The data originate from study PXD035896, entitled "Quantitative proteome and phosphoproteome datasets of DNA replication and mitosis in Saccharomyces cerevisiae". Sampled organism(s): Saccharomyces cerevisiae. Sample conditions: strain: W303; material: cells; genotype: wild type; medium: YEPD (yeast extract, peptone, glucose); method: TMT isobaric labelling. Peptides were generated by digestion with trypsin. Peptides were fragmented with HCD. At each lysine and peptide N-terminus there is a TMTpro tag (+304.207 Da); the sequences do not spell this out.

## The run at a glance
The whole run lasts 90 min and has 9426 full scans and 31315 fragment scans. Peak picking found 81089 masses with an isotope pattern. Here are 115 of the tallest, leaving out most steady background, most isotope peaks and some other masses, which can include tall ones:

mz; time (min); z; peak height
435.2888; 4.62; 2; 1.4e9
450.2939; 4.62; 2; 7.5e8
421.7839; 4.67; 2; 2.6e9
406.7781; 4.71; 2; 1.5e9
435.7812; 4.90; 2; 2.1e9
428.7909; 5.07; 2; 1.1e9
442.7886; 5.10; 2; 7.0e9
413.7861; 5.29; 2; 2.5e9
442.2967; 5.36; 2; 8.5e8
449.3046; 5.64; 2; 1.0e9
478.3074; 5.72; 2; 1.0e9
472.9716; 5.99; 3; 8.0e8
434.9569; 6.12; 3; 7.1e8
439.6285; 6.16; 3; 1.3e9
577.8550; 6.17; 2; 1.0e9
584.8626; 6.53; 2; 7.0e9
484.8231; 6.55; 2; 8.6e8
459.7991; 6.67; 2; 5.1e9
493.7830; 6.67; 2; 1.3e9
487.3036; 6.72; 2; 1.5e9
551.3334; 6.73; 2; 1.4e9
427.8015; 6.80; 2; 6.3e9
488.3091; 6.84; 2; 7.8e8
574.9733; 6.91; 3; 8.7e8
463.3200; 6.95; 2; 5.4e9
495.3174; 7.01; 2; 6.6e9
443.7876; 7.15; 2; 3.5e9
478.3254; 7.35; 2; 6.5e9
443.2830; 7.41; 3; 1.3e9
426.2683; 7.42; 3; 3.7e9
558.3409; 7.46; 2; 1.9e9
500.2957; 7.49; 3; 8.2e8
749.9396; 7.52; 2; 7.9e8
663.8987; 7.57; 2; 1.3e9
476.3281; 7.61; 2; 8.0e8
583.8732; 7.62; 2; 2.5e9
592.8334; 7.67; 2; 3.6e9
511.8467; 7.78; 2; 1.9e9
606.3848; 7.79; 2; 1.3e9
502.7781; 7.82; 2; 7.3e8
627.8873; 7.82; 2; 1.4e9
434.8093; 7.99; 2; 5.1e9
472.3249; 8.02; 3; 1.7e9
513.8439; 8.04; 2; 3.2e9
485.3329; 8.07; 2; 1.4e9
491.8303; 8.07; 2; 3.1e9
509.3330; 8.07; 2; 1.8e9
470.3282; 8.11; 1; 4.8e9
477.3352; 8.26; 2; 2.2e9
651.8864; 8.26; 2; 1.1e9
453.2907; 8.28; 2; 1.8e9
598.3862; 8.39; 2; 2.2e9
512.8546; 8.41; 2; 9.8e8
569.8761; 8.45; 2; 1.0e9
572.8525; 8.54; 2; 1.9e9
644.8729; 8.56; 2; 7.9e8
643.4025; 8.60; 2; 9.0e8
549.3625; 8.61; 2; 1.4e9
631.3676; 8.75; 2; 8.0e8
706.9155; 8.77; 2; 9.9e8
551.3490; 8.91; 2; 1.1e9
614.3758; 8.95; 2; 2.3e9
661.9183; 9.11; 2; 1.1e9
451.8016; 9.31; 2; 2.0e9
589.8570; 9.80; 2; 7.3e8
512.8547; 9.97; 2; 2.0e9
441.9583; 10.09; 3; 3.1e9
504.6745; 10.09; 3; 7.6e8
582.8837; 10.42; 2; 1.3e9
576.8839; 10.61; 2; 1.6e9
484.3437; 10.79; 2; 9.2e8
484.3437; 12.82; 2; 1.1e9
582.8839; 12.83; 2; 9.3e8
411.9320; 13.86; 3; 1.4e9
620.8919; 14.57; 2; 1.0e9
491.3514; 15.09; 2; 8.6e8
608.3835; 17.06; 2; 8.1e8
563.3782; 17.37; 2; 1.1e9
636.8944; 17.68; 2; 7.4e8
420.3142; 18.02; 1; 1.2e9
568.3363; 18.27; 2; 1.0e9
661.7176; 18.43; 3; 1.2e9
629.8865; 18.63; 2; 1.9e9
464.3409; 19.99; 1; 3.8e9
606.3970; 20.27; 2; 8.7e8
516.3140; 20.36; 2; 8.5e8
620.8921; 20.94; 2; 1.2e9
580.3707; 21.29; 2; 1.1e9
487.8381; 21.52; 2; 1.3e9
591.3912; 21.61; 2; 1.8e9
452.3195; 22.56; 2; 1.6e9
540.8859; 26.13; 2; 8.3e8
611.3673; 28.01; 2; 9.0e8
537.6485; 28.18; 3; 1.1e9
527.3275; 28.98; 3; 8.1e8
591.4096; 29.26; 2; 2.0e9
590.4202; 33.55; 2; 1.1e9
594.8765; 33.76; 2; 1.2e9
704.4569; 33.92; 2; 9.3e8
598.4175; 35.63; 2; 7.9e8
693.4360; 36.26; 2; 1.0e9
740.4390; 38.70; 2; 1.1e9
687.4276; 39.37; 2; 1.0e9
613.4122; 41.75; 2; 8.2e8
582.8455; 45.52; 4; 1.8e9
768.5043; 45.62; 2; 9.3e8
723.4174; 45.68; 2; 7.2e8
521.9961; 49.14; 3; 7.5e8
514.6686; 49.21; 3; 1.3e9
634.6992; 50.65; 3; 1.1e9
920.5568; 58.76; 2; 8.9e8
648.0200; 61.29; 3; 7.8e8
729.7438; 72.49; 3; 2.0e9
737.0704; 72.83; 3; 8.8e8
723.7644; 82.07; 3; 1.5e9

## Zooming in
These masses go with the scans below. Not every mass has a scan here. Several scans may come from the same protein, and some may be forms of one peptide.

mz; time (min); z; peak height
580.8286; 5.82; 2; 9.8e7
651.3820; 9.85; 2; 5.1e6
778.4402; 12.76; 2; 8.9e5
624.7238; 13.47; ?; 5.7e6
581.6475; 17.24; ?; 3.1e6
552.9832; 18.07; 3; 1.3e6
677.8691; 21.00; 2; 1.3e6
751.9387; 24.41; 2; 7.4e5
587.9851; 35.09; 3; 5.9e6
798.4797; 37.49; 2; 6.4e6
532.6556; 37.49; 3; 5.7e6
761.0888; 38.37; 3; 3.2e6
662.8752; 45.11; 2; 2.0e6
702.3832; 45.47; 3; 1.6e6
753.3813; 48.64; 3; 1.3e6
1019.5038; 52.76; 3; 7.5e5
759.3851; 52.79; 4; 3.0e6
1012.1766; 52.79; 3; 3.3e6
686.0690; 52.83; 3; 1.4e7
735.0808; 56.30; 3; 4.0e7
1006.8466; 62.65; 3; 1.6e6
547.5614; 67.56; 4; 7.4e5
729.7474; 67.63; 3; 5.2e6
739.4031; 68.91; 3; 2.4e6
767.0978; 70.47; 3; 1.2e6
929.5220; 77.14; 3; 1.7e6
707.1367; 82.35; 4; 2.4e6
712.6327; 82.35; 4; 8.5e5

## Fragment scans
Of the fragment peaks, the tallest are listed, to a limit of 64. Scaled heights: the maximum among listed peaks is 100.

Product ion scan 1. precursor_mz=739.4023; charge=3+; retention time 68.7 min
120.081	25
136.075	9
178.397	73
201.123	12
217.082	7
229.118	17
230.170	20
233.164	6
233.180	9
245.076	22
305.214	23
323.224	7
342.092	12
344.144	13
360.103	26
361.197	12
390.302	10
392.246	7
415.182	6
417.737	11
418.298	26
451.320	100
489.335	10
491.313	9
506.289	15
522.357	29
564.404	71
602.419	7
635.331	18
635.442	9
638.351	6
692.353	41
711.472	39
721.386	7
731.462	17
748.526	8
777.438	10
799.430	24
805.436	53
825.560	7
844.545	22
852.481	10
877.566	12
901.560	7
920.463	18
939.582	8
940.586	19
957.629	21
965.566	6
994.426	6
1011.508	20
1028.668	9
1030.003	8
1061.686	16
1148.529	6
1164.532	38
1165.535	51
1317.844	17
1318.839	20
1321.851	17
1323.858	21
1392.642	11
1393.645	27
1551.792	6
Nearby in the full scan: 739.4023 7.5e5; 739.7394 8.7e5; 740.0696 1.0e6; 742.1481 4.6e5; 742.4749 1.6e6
Ion assignments:
- y1 +K, 451.320
- y2 +L, 564.404
- y3 +F, 711.472
- y5 +DL, 939.582
- b1 +S, 392.246
- b2 +N, 506.289
- b3 +E, 635.331
- b4 +G, 692.353
- b5 +I, 805.436
- b6 +D, 920.463
- b8 +ED, 1164.532
- b10 +ID, 1392.642
- a5, 777.438
- internal-DED-H2O, 342.092
- internal-DID, 344.144
- internal-DED, 360.103
- internal-EGID, 415.182
- Imm-F, 120.081
- tag ion, 305.214
- b8 isotope, 1165.535
Proposed peptide: SNEGIDEDIDLFLK
Assignment confidence: 99%

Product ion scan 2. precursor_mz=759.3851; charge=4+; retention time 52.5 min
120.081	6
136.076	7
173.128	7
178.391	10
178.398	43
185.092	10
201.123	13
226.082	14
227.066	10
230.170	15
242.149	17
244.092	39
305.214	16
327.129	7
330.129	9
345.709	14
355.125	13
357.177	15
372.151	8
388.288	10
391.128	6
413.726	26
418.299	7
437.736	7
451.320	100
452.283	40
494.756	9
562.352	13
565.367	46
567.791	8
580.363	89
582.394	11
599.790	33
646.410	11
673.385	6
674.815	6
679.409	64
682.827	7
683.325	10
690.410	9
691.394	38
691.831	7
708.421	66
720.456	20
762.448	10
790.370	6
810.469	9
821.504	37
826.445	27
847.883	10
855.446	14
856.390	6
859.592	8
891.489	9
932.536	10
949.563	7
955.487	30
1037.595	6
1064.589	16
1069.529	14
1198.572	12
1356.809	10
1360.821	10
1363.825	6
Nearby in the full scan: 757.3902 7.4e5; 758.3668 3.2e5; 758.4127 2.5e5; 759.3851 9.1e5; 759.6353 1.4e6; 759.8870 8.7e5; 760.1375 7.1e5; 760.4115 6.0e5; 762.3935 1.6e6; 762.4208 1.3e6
Ion assignments:
- y1 +K, 451.320
- y2 +E, 580.363
- y3 +Q, 708.421
- y4 +L, 821.504
- y5 +Q, 949.563
- y6 +D, 1064.589
- b1 +F, 452.283
- b2 +L, 565.367
- b3 +N, 679.409
- b4 +M[Oxidation], 826.445
- b5 +E, 955.487
- b6 +N, 1069.529
- b7 +E, 1198.572
- y2-H2O, 562.352
- y3-H2O, 690.410
- y3-NH3, 691.394
- y3-H2O++, 345.709
- y5-NH3, 932.536
- b4-CH4SO, 762.448
- b5-CH4SO, 891.489
- internal-TV-CO, 173.128
- internal-TV, 201.123
- internal-EN-H2O, 226.082
- internal-LQ, 242.149
- internal-EN, 244.092
- internal-VDD, 330.129
- internal-DLQ, 357.177
- internal-QDQ, 372.151
- internal-NM[Oxidation]E, 391.128
- Imm-F, 120.081
- tag ion, 305.214
Proposed peptide: FLNM[Oxidation]ENETTVDDLQDQLQEK
Assignment confidence: 99%

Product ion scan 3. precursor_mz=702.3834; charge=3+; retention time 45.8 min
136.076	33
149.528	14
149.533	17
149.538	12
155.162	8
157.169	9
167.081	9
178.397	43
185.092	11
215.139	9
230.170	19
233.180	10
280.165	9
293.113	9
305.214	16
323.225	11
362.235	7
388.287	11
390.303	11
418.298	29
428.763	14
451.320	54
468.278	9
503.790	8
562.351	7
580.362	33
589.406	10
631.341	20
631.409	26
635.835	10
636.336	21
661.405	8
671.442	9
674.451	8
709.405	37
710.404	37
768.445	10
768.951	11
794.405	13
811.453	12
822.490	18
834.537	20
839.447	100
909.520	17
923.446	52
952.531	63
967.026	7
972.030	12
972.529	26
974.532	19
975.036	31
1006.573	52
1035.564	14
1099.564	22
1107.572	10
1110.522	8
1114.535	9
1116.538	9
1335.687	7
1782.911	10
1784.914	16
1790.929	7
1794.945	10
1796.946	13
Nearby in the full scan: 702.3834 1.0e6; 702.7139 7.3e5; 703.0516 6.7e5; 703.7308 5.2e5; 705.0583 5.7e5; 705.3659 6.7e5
Ion assignments:
- y1 +K, 451.320
- y2 +E, 580.362
- y3 +E, 709.405
- y4 +L, 822.490
- y5 +S, 909.520
- y6 +P, 1006.573
- y6++, 503.790
- b1 +I, 418.298
- b3 +YE, 710.404
- b4 +E, 839.447
- b5 +L, 952.531
- b6 +M[Oxidation], 1099.564
- y2-H2O, 562.351
- b6-CH4SO, 1035.564
- a1, 390.303
- a4, 811.453
- internal-PS-H2O, 167.081
- internal-PS, 185.092
- internal-YE, 293.113
- Imm-Y, 136.076
- tag ion, 305.214
Proposed peptide: IYEELM[Oxidation]PSLEEK
Assignment confidence: 99%

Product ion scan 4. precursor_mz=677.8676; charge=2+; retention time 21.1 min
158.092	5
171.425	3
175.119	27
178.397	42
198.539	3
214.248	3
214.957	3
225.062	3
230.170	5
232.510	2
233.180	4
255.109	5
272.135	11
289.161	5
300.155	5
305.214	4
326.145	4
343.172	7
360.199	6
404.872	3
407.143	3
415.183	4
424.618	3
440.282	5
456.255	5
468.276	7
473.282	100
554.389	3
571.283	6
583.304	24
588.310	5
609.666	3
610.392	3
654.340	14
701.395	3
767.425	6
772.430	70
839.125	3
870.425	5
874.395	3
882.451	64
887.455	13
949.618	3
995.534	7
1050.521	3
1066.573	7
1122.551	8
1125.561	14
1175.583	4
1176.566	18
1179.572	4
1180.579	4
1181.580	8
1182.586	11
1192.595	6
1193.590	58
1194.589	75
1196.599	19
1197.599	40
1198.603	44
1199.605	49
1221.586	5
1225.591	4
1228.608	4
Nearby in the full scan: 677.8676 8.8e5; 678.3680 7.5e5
Ion assignments:
- y1 +R, 175.119
- y2 +N, 289.161
- y3 +A, 360.199
- y4 +I, 473.282
- y5 +D, 588.310
- y6 +L, 701.395
- y7 +A, 772.430
- y8 +D, 887.455
- b1 +Y, 468.276
- b2 +D, 583.304
- b3 +A, 654.340
- b4 +L, 767.425
- b5 +D, 882.451
- b6 +I, 995.534
- b7 +A, 1066.573
- y1-NH3, 158.092
- y2-NH3, 272.135
- y3-NH3, 343.172
- y4-NH3, 456.255
- y5-NH3, 571.283
- y8-NH3, 870.425
- a1, 440.282
- internal-DAL, 300.155
- internal-DALD, 415.183
- tag ion, 305.214
Proposed peptide: YDALDIANR
Assignment confidence: 99%

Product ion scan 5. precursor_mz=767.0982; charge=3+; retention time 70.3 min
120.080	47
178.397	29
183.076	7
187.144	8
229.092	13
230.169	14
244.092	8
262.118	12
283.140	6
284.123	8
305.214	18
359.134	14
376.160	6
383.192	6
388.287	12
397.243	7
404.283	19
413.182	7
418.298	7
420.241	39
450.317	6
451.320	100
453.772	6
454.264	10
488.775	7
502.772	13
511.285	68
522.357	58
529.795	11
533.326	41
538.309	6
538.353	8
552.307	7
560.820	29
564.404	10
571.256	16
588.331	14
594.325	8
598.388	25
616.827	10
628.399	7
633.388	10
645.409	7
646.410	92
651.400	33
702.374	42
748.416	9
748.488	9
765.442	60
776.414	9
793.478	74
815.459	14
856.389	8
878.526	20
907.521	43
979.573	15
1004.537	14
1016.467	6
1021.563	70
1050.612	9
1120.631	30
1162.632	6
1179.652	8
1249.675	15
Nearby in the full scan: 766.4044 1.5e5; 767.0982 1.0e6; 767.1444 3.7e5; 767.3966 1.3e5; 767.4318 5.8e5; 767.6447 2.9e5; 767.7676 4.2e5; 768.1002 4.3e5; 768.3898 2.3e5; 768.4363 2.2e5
Ion assignments:
- y1 +K, 451.320
- y2 +A, 522.357
- y3 +E, 651.400
- y4 +N, 765.442
- y5 +L, 878.526
- y6 +T, 979.573
- y7 +A, 1050.612
- y8 +E, 1179.652
- b1 +V, 404.283
- b2 +E, 533.326
- b3 +L, 646.410
- b4 +F, 793.478
- b5 +N, 907.521
- b6 +N, 1021.563
- b7 +V, 1120.631
- b8 +E, 1249.675
- y3-H2O, 633.388
- y4-NH3, 748.416
- y8-NH3, 1162.632
- b3-H2O, 628.399
- b6-NH3, 1004.537
- internal-NN, 229.092
- internal-NE, 244.092
- internal-FN, 262.118
- internal-FNN, 376.160
- Imm-F, 120.080
- tag ion, 305.214
Proposed peptide: VELFNNVEATLNEAK
Assignment confidence: 99%

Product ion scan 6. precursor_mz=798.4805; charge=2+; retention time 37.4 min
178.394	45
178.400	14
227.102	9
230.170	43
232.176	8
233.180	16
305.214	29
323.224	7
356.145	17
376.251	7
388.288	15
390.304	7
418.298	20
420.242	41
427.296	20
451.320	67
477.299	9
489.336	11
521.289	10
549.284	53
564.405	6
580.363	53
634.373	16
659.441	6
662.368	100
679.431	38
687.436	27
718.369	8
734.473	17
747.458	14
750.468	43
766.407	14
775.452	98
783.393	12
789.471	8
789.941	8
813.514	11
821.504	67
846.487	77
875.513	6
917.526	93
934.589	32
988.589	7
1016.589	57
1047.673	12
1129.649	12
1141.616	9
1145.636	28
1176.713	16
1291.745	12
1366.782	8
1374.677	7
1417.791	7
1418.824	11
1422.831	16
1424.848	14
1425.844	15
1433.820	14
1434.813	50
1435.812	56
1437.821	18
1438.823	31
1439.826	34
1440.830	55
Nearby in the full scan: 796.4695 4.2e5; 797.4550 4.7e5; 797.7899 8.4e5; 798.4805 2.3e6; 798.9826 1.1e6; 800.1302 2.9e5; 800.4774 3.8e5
Ion assignments:
- y1 +K, 451.320
- y2 +E, 580.363
- y3 +V, 679.431
- y4 +A, 750.468
- y5 +A, 821.504
- y6 +I, 934.589
- y7 +L, 1047.673
- y8 +E, 1176.713
- b1 +D, 420.242
- b2 +E, 549.284
- b3 +L, 662.368
- b4 +I, 775.452
- b5 +A, 846.487
- b6 +A, 917.526
- b7 +V, 1016.589
- b8 +E, 1145.636
- a2, 521.289
- a3, 634.373
- a4, 747.458
- p-H2O++, 789.471
- tag ion, 305.214
Proposed peptide: DELIAAVEK
Assignment confidence: 99%

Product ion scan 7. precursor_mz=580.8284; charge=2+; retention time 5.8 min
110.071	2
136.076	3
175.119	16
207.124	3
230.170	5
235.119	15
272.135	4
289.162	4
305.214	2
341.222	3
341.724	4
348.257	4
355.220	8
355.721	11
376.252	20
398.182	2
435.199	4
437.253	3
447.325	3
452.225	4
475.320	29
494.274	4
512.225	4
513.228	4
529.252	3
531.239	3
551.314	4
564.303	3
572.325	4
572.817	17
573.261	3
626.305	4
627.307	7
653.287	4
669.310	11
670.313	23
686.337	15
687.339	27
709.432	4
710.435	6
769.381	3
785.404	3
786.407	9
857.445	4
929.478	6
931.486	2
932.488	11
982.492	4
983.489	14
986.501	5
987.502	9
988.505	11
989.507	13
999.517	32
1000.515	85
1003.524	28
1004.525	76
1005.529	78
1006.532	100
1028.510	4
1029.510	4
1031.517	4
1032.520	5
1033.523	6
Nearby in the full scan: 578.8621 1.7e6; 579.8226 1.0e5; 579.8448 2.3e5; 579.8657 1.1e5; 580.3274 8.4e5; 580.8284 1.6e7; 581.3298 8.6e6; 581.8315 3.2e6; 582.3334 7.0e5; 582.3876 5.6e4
Ion assignments:
- y1 +R, 175.119
- y2 +N, 289.162
- y3 +Y, 452.225
- y5 +PH, 686.337
- y6 +V, 785.404
- b1 +A, 376.252
- b2 +V, 475.320
- b4 +PH, 709.432
- b4++, 355.220
- y2-NH3, 272.135
- y3-NH3, 435.199
- y5-NH3, 669.310
- a1, 348.257
- a2, 447.325
- Imm-H, 110.071
- Imm-Y, 136.076
- tag ion, 305.214
Proposed peptide: AVPHYNR
Assignment confidence: 98%

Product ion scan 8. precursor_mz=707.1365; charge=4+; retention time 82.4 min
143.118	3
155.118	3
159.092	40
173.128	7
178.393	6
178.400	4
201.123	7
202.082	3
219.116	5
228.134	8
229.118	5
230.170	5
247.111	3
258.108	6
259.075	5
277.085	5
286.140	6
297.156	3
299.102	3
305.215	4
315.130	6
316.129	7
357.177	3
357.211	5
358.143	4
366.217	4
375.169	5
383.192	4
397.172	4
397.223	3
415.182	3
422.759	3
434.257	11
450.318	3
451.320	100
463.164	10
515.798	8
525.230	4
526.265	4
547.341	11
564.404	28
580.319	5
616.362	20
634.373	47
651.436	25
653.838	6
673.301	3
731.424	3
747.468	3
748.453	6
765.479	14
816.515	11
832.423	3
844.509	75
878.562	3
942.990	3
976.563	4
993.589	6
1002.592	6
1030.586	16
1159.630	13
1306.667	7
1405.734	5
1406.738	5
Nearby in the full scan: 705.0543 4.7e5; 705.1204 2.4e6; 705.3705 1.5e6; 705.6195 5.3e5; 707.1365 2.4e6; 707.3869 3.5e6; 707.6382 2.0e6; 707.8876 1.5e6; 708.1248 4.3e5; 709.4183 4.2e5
Ion assignments:
- y1 +K, 451.320
- y2 +I, 564.404
- y3 +S, 651.436
- y4 +N, 765.479
- y5 +L, 878.562
- y6 +D, 993.589
- b1 +E, 434.257
- b2 +L, 547.341
- b3 +S, 634.373
- b4 +P, 731.424
- b5 +L, 844.509
- b6 +W, 1030.586
- b7 +E, 1159.630
- b8 +M[Oxidation], 1306.667
- b9 +V, 1405.734
- y4-H2O, 747.468
- y4-NH3, 748.453
- y6-NH3, 976.563
- b3-H2O, 616.362
- a5, 816.515
- a6, 1002.592
- internal-LS-CO, 173.128
- internal-LS, 201.123
- internal-NS, 202.082
- internal-M[Oxidation]V-CO, 219.116
- internal-VQ, 228.134
- internal-ID, 229.118
- internal-M[Oxidation]V, 247.111
- internal-QE, 258.108
- internal-EM[Oxidation]-H2O, 259.075
- internal-EM[Oxidation], 277.085
- internal-GID, 286.140
- internal-QEG, 315.130
- internal-WE, 316.129
- internal-VQE, 357.177
- internal-M[Oxidation]VQ, 375.169
- internal-PLW, 397.223
- internal-EGID, 415.182
- internal-WEM[Oxidation], 463.164
- internal-PLWE, 526.265
- internal-PLWEM[Oxidation], 673.301
- Imm-W, 159.092
- tag ion, 305.215
- b9 isotope, 1406.738
Proposed peptide: ELSPLWEM[Oxidation]VQEGIDLNSIK
Assignment confidence: 99%

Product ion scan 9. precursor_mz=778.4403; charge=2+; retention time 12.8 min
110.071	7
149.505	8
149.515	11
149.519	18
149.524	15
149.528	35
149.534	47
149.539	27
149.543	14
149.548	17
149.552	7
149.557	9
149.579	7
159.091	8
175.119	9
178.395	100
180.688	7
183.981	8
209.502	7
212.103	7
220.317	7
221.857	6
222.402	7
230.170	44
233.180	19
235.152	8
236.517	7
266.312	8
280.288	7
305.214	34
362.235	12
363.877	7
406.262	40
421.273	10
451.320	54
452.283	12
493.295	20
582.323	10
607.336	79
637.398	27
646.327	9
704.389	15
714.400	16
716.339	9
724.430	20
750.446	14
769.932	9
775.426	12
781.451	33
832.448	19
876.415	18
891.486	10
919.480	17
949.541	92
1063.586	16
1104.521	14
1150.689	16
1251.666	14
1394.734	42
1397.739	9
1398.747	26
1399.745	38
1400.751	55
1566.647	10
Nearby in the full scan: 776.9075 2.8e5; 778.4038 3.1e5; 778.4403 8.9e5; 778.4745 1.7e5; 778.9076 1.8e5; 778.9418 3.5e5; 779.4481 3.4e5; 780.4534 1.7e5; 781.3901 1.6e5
Ion assignments:
- y1 +K, 451.320
- y2 +W, 637.398
- y3 +S, 724.430
- y4 +G, 781.451
- y6 +PA, 949.541
- y7 +N, 1063.586
- b1 +T, 406.262
- b2 +S, 493.295
- b3 +N, 607.336
- b4 +P, 704.389
- b5 +A, 775.426
- b6 +G, 832.448
- b7 +S, 919.480
- a7, 891.486
- p-NH3++, 769.932
- Imm-W, 159.091
- tag ion, 305.214
Proposed peptide: TSNPAGSWK
Assignment confidence: 99%

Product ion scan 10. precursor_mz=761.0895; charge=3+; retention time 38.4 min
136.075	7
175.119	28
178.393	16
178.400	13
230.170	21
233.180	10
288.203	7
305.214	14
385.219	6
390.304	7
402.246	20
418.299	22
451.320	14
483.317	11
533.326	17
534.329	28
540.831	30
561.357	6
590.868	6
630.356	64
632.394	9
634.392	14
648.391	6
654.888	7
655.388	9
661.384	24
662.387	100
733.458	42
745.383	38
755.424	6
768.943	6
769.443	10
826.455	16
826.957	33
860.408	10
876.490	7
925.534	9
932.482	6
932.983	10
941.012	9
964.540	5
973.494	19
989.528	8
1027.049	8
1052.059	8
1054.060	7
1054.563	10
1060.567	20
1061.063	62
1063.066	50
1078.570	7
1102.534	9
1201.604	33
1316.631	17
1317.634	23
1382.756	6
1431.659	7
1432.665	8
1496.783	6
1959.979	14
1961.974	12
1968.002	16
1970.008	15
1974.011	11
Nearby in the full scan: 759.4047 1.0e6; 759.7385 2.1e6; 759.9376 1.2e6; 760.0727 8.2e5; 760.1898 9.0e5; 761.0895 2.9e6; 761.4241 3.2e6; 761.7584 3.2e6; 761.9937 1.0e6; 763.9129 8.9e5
Ion assignments:
- y1 +R, 175.119
- y2 +L, 288.203
- y3 +N, 402.246
- y5 +VE, 630.356
- y6 +D, 745.383
- y7 +D, 860.408
- y8 +L, 973.494
- y9 +E, 1102.534
- y10 +V, 1201.604
- y11 +D, 1316.631
- y12 +D, 1431.659
- y13++ +K, 932.482
- b1 +L, 418.299
- b3++ +KD, 483.317
- b4++ +D, 540.831
- b6++ +VE, 654.888
- b8++ +LD, 768.943
- b9++ +D, 826.455
- y3-NH3, 385.219
- a1, 390.304
- tag ion, 305.214
- b6++ isotope, 655.388
- b8++ isotope, 769.443
- y13++ isotope, 932.983
- y11 isotope, 1317.634
- y12 isotope, 1432.665
Proposed peptide: LKDDVELDDVENLR
Assignment confidence: 99%

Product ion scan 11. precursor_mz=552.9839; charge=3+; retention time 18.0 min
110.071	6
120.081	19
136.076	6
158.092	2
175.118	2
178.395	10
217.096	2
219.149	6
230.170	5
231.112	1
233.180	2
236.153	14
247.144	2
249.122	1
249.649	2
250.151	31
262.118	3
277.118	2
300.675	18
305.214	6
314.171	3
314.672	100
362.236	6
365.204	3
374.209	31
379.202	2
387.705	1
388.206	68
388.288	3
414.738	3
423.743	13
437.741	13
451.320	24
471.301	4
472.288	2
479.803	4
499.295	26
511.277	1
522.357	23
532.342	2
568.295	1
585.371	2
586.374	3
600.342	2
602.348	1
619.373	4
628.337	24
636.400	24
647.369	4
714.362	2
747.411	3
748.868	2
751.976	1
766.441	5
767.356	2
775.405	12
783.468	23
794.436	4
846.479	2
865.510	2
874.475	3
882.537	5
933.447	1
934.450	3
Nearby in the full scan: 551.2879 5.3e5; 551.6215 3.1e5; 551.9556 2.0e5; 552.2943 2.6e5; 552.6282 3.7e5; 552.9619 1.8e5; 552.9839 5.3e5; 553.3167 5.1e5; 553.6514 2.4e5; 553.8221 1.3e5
Ion assignments:
- y1 +K, 451.320
- y2 +A, 522.357
- y3 +N, 636.400
- y4 +F, 783.468
- y5 +V, 882.537
- b1 +G, 362.236
- b2 +H, 499.295
- b2++, 250.151
- b3 +E, 628.337
- b3++, 314.672
- b4 +F, 775.405
- b4++, 388.206
- b5 +V, 874.475
- b5++, 437.741
- b6++ +F, 511.277
- b7++ +N, 568.295
- y3-NH3, 619.373
- y4-NH3, 766.441
- y5-NH3, 865.510
- b4-H2O++, 379.202
- a2, 471.301
- a3, 600.342
- a4, 747.411
- a5, 846.479
- internal-FV-CO, 219.149
- internal-FV, 247.144
- internal-EF-CO, 249.122
- internal-FN, 262.118
- internal-EF, 277.118
- Imm-H, 110.071
- Imm-F, 120.081
- tag ion, 305.214
Proposed peptide: GHEFVFNAK
Assignment confidence: 99%

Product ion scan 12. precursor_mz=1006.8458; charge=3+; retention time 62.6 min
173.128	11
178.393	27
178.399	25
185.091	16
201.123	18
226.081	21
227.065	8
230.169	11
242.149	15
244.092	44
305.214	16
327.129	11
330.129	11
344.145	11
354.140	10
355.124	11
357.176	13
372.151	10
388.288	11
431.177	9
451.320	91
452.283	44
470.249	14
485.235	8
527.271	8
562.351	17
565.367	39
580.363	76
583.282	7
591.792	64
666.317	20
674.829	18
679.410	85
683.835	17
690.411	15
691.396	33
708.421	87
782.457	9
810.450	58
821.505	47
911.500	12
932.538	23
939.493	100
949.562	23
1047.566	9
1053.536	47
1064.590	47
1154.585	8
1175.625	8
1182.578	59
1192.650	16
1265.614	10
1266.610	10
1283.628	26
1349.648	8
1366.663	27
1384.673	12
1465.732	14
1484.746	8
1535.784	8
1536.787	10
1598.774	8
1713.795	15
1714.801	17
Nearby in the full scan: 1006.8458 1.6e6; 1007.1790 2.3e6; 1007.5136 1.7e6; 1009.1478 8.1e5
Against scan 2, this peptide measures about 16.00 Da lighter. Recurring here: scan 2's b2, b3, y1, y2, y3, y4, y5 and y6. Moved by the same mass: that scan's b4 to 810.450, b5 to 939.493, b6 to 1053.536, b7 to 1182.578.
Ion assignments:
- y1 +K, 451.320
- y2 +E, 580.363
- y3 +Q, 708.421
- y4 +L, 821.505
- y5 +Q, 949.562
- y6 +D, 1064.590
- y7 +Q, 1192.650
- y10 +DDL, 1535.784
- b1 +F, 452.283
- b2 +L, 565.367
- b3 +N, 679.410
- b4 +M, 810.450
- b5 +E, 939.493
- b6 +N, 1053.536
- b7 +E, 1182.578
- b8 +T, 1283.628
- b9 +T, 1384.673
- b11 +VD, 1598.774
- b12 +D, 1713.795
- y2-H2O, 562.351
- y3-H2O, 690.411
- y3-NH3, 691.396
- y5-NH3, 932.538
- y6-NH3, 1047.566
- y7-NH3, 1175.625
- b8-H2O, 1265.614
- b8-NH3, 1266.610
- b9-H2O, 1366.663
- b10-H2O, 1465.732
- a4, 782.457
- a5, 911.500
- a7, 1154.585
- internal-TV-CO, 173.128
- internal-TV, 201.123
- internal-EN-H2O, 226.081
- internal-LQ, 242.149
- internal-EN, 244.092
- internal-VDD, 330.129
- internal-DDL, 344.145
- internal-DLQ, 357.176
- internal-QDQ, 372.151
- internal-TVDD, 431.177
- internal-LQDQ, 485.235
- tag ion, 305.214
- y10 isotope, 1536.787
- b12 isotope, 1714.801
Proposed peptide: FLNMENETTVDDLQDQLQEK
Assignment confidence: 99%

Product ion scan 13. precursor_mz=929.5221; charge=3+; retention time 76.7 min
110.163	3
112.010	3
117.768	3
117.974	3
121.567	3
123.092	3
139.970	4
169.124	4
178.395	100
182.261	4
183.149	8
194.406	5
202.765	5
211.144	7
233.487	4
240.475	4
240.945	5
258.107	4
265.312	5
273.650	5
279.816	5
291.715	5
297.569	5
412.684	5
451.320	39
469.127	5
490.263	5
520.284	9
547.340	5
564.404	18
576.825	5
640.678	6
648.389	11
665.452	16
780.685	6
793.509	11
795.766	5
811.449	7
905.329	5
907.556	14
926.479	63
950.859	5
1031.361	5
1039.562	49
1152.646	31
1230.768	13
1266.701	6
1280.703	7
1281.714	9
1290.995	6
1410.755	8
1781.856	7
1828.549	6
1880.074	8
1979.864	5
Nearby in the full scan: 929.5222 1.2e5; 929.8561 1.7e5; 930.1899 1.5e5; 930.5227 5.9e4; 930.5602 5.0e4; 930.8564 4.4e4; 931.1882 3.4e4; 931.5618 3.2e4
Ion assignments:
- y1 +K, 451.320
- y2 +I, 564.404
- y3 +T, 665.452
- y4 +Q, 793.509
- y5 +N, 907.556
- y8 +PLL, 1230.768
- b2 +EL, 547.340
- b3 +T, 648.389
- b4 +Y, 811.449
- b5 +D, 926.479
- b6 +L, 1039.562
- b7 +L, 1152.646
- b8 +Q, 1280.703
- internal-PL-CO, 183.149
- internal-PL, 211.144
- internal-QE, 258.107
- b8 isotope, 1281.714
Proposed peptide: ELTYDLLQEM[Oxidation]PLLNQTIK
Assignment confidence: 99%

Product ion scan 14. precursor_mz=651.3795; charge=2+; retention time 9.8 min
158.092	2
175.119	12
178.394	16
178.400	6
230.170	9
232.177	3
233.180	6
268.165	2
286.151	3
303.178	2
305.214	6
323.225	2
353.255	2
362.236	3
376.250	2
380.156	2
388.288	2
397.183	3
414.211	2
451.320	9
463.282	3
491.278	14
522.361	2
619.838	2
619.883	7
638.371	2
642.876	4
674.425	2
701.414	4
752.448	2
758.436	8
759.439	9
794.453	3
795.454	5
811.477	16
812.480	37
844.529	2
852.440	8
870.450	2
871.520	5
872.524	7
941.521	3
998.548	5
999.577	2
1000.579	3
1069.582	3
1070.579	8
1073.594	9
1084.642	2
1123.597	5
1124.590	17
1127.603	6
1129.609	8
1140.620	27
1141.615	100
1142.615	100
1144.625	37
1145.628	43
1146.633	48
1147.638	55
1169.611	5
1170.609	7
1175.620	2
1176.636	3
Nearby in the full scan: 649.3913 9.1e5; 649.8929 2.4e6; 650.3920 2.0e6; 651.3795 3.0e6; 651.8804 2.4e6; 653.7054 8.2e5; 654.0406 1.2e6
Ion assignments:
- y1 +R, 175.119
- y2 +Q, 303.178
- y7, 811.477
- b1 +G, 362.236
- b2 +E, 491.278
- b4 +PL, 701.414
- b5 +G, 758.436
- b6 +L, 871.520
- b7 +Q, 999.577
- y1-NH3, 158.092
- y2-NH3, 286.151
- y3-NH3, 414.211
- y7-NH3, 794.453
- a2, 463.282
- tag ion, 305.214
Proposed peptide: GEPLGLQQR
Assignment confidence: 90%

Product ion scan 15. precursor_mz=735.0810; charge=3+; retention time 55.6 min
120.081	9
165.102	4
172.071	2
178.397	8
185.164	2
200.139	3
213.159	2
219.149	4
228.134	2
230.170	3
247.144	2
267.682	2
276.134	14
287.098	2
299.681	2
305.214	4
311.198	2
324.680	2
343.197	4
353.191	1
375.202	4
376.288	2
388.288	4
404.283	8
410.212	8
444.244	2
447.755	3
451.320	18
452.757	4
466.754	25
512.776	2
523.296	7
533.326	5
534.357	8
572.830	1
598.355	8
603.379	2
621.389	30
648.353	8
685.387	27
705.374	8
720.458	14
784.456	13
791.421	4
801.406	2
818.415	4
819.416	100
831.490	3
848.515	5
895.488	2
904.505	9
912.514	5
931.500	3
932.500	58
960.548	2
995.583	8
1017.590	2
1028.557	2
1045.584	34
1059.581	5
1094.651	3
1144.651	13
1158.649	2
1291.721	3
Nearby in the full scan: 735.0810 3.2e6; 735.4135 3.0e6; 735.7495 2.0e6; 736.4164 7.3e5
Ion assignments:
- y1 +K, 451.320
- y2 +M[Oxidation], 598.355
- y2++, 299.681
- y3 +S, 685.387
- y3++, 343.197
- y4 +V, 784.456
- y5 +Q, 912.514
- y6 +F, 1059.581
- y7 +V, 1158.649
- b1 +V, 404.283
- b2 +E, 533.326
- b3 +D, 648.353
- b4 +G, 705.374
- b5 +N, 819.416
- b6 +I, 932.500
- b7 +L, 1045.584
- b8 +V, 1144.651
- b9 +F, 1291.721
- y2-CH4SO, 534.357
- y2-CH4SO++, 267.682
- y3-CH4SO, 621.389
- y3-CH4SO++, 311.198
- y4-CH4SO, 720.458
- y5-CH4SO, 848.515
- y5-NH3, 895.488
- y5-H2O++, 447.755
- y6-CH4SO, 995.583
- y7-CH4SO, 1094.651
- b5-H2O, 801.406
- b7-NH3, 1028.557
- a1, 376.288
- a5, 791.421
- a6, 904.505
- a7, 1017.590
- internal-GN, 172.071
- internal-LV-CO, 185.164
- internal-NI-CO, 200.139
- internal-LV, 213.159
- internal-VF-CO, 219.149
- internal-NI, 228.134
- internal-VF, 247.144
- internal-FQ, 276.134
- internal-DGN, 287.098
- internal-VFQ, 375.202
- Imm-F, 120.081
- tag ion, 305.214
Proposed peptide: VEDGNILVFQVSM[Oxidation]K
Assignment confidence: 99%

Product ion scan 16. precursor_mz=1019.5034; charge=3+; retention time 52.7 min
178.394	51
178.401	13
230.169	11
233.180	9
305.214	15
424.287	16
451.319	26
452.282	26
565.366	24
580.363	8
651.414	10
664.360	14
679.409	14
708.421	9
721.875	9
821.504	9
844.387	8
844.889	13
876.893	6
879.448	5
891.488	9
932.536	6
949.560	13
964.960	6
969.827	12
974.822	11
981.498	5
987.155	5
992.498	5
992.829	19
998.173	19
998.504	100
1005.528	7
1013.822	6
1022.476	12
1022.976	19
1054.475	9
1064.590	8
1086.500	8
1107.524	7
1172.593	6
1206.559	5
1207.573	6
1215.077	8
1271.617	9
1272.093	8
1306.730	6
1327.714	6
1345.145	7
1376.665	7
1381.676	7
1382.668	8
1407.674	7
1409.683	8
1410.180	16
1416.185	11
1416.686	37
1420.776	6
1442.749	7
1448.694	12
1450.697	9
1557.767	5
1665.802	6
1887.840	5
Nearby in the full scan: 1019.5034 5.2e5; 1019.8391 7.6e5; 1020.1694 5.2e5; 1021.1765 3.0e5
Against scan 2, this peptide measures about 21.98 Da heavier. The peaks in common include scan 2's b1, b2, b3, y1, y2, y3, y4 and y5.
Ion assignments:
- y1 +K, 451.319
- y2 +E, 580.363
- y3 +Q, 708.421
- y4 +L, 821.504
- y5 +Q, 949.560
- y8 +LQD[Cation:Na], 1327.714
- y8++, 664.360
- y9 +D, 1442.749
- y9++, 721.875
- y10 +D, 1557.767
- y12++ +TV, 879.448
- b1 +F, 452.282
- b2 +L, 565.366
- b3 +N, 679.409
- y5-NH3, 932.536
- y16-NH3++, 1107.524
- b5-CH4SO, 891.488
- b6-CH4SO, 1005.528
- b9-H2O, 1382.668
- a1, 424.287
- a3, 651.414
- p-CH4SO+++, 998.173
- p-NH3+++, 1013.822
- tag ion, 305.214
Proposed peptide: FLNM[Oxidation]ENETTVDDLQDQLQEK with a sodium ion in place of a proton (+21.982 Da); the site is not settled
Assignment confidence: 90%

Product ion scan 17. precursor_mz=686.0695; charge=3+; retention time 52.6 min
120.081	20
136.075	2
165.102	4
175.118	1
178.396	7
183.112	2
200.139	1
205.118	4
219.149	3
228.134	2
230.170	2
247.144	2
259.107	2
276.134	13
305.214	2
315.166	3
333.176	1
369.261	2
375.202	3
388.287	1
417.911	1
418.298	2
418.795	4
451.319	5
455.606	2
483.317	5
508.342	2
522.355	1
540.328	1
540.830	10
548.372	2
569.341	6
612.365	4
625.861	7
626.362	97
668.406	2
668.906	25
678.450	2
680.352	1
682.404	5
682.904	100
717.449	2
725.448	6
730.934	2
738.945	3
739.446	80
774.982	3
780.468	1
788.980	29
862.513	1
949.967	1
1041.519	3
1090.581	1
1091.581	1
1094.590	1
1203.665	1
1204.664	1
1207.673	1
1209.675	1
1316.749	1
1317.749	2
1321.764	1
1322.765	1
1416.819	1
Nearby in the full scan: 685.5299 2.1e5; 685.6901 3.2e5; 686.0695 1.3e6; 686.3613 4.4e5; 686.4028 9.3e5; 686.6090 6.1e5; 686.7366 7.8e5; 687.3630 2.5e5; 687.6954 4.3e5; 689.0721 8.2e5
Ion assignments:
- y2 +VS, 205.118
- y3 +Q, 333.176
- b1++ +K, 369.261
- b2++ +V, 418.795
- b3++ +E, 483.317
- b4++ +D, 540.830
- b5++ +G, 569.341
- b6++ +N, 626.362
- b7++ +I, 682.904
- b8++ +L, 739.446
- b9++ +V, 788.980
- b10++ +F, 862.513
- y3-H2O, 315.166
- b8-NH3++, 730.934
- b9-NH3++, 780.468
- internal-NI-CO, 200.139
- internal-VF-CO, 219.149
- internal-NI, 228.134
- internal-VF, 247.144
- internal-FQ, 276.134
- internal-VFQ, 375.202
- Imm-F, 120.081
- tag ion, 305.214
Proposed peptide: KVEDGNILVFQVS
Assignment confidence: 99%

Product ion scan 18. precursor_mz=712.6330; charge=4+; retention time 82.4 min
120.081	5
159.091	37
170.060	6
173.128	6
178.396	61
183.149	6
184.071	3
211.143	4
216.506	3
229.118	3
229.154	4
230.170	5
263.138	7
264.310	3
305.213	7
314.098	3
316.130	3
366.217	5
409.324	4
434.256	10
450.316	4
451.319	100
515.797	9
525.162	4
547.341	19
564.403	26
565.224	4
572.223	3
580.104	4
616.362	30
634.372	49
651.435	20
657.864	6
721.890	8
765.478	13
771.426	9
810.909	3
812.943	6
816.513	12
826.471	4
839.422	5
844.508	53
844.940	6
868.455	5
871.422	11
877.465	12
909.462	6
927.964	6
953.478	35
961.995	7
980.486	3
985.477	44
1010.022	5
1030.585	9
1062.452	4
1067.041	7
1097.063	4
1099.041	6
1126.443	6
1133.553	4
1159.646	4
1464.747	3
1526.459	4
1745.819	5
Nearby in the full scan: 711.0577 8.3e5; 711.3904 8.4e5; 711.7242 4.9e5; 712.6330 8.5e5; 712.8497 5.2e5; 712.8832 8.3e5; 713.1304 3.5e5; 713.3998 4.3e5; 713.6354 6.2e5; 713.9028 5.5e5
Compared with scan 8, this peptide measures about 21.99 Da heavier. Shared peaks include scan 8's b2, b3, b5, b6, y1, y2, y3 and y4.
Ion assignments:
- y1 +K, 451.319
- y2 +I, 564.403
- y3 +S, 651.435
- y4 +N, 765.478
- y9++, 657.864
- y10++ +Q, 721.890
- y11++ +V, 771.426
- y12++ +M[Oxidation], 844.940
- y13++ +E, 909.462
- b1 +E, 434.256
- b2 +L, 547.341
- b3 +S, 634.372
- b5 +PL, 844.508
- b6 +W, 1030.585
- y12-CH4SO++, 812.943
- y13-CH4SO++, 877.465
- b3-H2O, 616.362
- a5, 816.513
- internal-PL-CO, 183.149
- internal-PL, 211.143
- internal-ID, 229.118
- internal-WE, 316.130
- Imm-W, 159.091
- tag ion, 305.213
Proposed peptide: ELSPLWEM[Oxidation]VQEGIDLNSIK, carrying a sodium ion in place of a proton (+21.982 Da) at an undetermined site
Assignment confidence: 90%

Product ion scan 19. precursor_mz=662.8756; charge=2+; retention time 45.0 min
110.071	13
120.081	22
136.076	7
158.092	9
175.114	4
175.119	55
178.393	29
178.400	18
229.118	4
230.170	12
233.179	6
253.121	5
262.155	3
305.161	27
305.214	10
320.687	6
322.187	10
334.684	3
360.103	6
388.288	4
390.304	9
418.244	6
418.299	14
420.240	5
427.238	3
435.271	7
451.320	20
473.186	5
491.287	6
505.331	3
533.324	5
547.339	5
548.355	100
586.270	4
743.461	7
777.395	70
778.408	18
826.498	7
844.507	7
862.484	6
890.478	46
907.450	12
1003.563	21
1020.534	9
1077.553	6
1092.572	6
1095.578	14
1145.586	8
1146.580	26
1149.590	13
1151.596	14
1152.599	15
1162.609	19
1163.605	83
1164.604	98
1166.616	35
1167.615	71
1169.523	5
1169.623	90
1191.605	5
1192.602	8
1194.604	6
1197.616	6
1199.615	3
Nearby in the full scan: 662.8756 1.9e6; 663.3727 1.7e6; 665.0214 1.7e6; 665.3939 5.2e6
Ion assignments:
- y1 +R, 175.119
- y2 +F, 322.187
- y3 +L, 435.271
- y4 +L, 548.355
- y6 +DD, 778.408
- y7 +E, 907.450
- b1 +I, 418.299
- b2 +E, 547.339
- b4 +DD, 777.395
- b5 +L, 890.478
- b6 +L, 1003.563
- y1-NH3, 158.092
- y2-NH3, 305.161
- y3-NH3, 418.244
- a1, 390.304
- a5, 862.484
- internal-EDD, 360.103
- internal-EDDL, 473.186
- Imm-F, 120.081
- tag ion, 305.214
Proposed peptide: IEDDLLFR
Assignment confidence: 99%

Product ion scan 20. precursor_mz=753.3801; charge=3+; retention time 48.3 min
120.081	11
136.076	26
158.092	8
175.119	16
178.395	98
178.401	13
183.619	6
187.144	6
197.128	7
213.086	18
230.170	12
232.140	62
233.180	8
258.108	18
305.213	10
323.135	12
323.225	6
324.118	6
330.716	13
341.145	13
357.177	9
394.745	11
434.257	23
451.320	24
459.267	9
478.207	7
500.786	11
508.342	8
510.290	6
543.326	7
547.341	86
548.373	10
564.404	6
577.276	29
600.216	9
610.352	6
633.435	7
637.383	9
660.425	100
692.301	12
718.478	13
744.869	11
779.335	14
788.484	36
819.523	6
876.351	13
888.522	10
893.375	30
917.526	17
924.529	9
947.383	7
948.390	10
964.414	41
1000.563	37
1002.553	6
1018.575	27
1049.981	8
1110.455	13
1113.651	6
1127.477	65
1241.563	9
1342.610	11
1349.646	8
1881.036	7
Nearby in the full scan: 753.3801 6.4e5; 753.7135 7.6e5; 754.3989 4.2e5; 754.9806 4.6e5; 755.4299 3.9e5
Ion assignments:
- y1 +R, 175.119
- y2 +G, 232.140
- y4 +MD, 478.207
- y5 +V, 577.276
- y6 +D, 692.301
- y7 +S, 779.335
- y8 +N, 893.375
- y9 +A, 964.414
- y10 +Y, 1127.477
- b1 +E, 434.257
- b2 +L, 547.341
- b3 +I, 660.425
- b4 +Q, 788.484
- b5 +E, 917.526
- b6 +T, 1018.575
- y1-NH3, 158.092
- y8-NH3, 876.351
- y9-NH3, 947.383
- y10-NH3, 1110.455
- b6-H2O, 1000.563
- b7-H2O, 1113.651
- internal-QE, 258.108
- Imm-Y, 136.076
- tag ion, 305.213
Proposed peptide: ELIQETIYANSDVMDGR
Assignment confidence: 99%

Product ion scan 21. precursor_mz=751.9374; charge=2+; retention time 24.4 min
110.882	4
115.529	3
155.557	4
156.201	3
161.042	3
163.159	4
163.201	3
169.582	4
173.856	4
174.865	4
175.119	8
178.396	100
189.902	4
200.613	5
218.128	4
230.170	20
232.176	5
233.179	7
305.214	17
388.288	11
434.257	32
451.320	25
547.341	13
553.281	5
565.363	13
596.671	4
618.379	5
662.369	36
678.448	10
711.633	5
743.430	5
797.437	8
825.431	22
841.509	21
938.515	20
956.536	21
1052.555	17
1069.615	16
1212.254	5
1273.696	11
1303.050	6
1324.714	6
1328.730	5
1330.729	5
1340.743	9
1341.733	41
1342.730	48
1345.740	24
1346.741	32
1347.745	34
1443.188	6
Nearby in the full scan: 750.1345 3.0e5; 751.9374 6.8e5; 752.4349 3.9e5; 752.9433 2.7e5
Ion assignments:
- y1 +K, 451.320
- y2 +N, 565.363
- y3 +L, 678.448
- y4 +Y, 841.509
- y5 +D, 956.536
- y6 +I, 1069.615
- b1 +E, 434.257
- b2 +I, 547.341
- b3 +D, 662.369
- b4 +Y, 825.431
- b5 +L, 938.515
- b6 +N, 1052.555
- a4, 797.437
- p-NH3++, 743.430
- tag ion, 305.214
Proposed peptide: EIDYLNK
Assignment confidence: 99%

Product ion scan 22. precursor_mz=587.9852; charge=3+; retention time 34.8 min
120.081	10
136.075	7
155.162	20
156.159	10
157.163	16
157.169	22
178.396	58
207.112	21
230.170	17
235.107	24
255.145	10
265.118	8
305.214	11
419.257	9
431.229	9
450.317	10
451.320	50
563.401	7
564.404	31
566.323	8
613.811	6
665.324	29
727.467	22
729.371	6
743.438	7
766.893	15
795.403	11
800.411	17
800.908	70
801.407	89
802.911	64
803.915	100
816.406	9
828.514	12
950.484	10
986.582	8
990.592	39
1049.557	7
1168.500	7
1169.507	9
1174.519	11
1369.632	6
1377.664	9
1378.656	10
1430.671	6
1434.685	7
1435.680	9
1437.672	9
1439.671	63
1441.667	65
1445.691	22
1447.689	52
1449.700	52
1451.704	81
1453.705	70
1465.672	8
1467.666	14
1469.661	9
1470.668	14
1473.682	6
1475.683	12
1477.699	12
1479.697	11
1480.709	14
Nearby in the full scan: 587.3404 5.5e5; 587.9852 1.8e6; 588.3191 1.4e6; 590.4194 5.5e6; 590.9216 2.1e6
Ion assignments: none
Proposed peptide: unidentified

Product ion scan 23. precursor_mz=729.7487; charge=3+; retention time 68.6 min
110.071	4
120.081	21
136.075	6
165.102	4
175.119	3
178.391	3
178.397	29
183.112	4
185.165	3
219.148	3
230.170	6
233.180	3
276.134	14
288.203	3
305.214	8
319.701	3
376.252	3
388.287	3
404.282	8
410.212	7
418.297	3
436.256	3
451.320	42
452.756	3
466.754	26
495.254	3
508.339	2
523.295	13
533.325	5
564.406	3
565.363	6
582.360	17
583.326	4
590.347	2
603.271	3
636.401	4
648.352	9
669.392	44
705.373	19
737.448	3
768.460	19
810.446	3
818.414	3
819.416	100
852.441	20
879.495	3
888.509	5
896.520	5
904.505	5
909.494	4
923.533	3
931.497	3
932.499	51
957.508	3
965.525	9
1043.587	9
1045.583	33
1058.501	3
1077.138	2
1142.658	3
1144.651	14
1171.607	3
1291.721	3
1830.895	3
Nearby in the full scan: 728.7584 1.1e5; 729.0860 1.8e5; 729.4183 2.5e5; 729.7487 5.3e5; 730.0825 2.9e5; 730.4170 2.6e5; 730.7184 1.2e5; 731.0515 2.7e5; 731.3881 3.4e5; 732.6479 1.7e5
Compared with scan 15, this peptide measures about 16.00 Da lighter. Shared peaks include scan 15's b3, b4, b5, b6, b7, b8, b9 and y1. Moved by the same mass: scan 15's y2 to 582.360, y3 to 669.392, y4 to 768.460, y5 to 896.520, y6 to 1043.587.
Ion assignments:
- y1 +K, 451.320
- y2 +M, 582.360
- y3 +S, 669.392
- y4 +V, 768.460
- y5 +Q, 896.520
- y6 +F, 1043.587
- y7 +V, 1142.658
- b1 +V, 404.282
- b2 +E, 533.325
- b3 +D, 648.352
- b4 +G, 705.373
- b5 +N, 819.416
- b6 +I, 932.499
- b7 +L, 1045.583
- b8 +V, 1144.651
- b9 +F, 1291.721
- y5-NH3, 879.495
- a6, 904.505
- internal-FQ, 276.134
- Imm-F, 120.081
- tag ion, 305.214
Proposed peptide: VEDGNILVFQVSMK
Assignment confidence: 99%

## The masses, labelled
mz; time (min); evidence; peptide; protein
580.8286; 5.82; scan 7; AVPHYNR; RPL25
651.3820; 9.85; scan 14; GEPLGLQQR; SMY2
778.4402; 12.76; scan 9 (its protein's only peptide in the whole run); TSNPAGSWK; RSM25 (rests on one peptide)
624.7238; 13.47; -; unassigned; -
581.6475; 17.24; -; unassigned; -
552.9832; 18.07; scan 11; GHEFVFNAK; ERG11
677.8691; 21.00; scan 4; YDALDIANR; RPL25
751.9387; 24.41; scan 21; EIDYLNK; BNI5
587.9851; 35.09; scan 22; unassigned; -
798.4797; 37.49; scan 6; DELIAAVEK; BUG1
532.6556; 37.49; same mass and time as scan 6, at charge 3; DELIAAVEK; BUG1
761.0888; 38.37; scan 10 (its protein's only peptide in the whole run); LKDDVELDDVENLR; BLI1 (rests on one peptide)
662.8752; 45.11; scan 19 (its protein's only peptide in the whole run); IEDDLLFR; YFR018C (rests on one peptide)
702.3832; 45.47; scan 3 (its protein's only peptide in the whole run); IYEELM[Oxidation]PSLEEK; PHO23 (rests on one peptide)
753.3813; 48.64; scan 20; ELIQETIYANSDVMDGR; SMY2
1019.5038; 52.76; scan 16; FLNM[Oxidation]ENETTVDDLQDQLQEK, carrying a sodium ion in place of a proton (+21.982 Da) at an undetermined site; BUG1
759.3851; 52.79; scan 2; FLNM[Oxidation]ENETTVDDLQDQLQEK; BUG1
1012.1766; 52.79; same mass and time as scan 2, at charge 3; FLNM[Oxidation]ENETTVDDLQDQLQEK; BUG1
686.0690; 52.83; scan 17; KVEDGNILVFQVS; RPL25
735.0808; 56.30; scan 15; VEDGNILVFQVSM[Oxidation]K; RPL25
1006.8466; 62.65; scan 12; FLNMENETTVDDLQDQLQEK; BUG1
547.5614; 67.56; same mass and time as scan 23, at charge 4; VEDGNILVFQVSMK; RPL25
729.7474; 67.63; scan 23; VEDGNILVFQVSMK; RPL25
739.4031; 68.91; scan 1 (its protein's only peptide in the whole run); SNEGIDEDIDLFLK; VPH2 (rests on one peptide)
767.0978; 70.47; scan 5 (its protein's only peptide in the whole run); VELFNNVEATLNEAK; JLP2 (rests on one peptide)
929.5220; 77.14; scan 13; ELTYDLLQEM[Oxidation]PLLNQTIK; ERG11
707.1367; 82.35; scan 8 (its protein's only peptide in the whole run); ELSPLWEM[Oxidation]VQEGIDLNSIK; NFS1 (rests on one peptide)
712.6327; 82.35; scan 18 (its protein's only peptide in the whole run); ELSPLWEM[Oxidation]VQEGIDLNSIK, carrying a sodium ion in place of a proton (+21.982 Da) at an undetermined site; NFS1 (rests on one peptide)

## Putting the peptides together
- Scans 2, 6, 12 and 16: 2 peptides of Binder of USO1 and GRH1 protein 1 (BUG1, Q12191). These scans cover residues 219-238 and 254-262 of its 341 residues.
- Scans 4, 7, 15, 17 and 23: 4 peptides of Large ribosomal subunit protein uL23 (RPL25, P04456). These scans cover residues 50-56, 75-89 and 130-138 of its 142 residues.
- Scans 11 and 13: 2 peptides of Lanosterol 14-alpha demethylase CYP51 (ERG11, P10614). These scans cover residues 108-116 and 354-371 of its 530 residues.
- Scans 14 and 20: 2 peptides of Protein SMY2 (SMY2, P32909). These scans cover residues 491-499 and 674-690 of its 740 residues.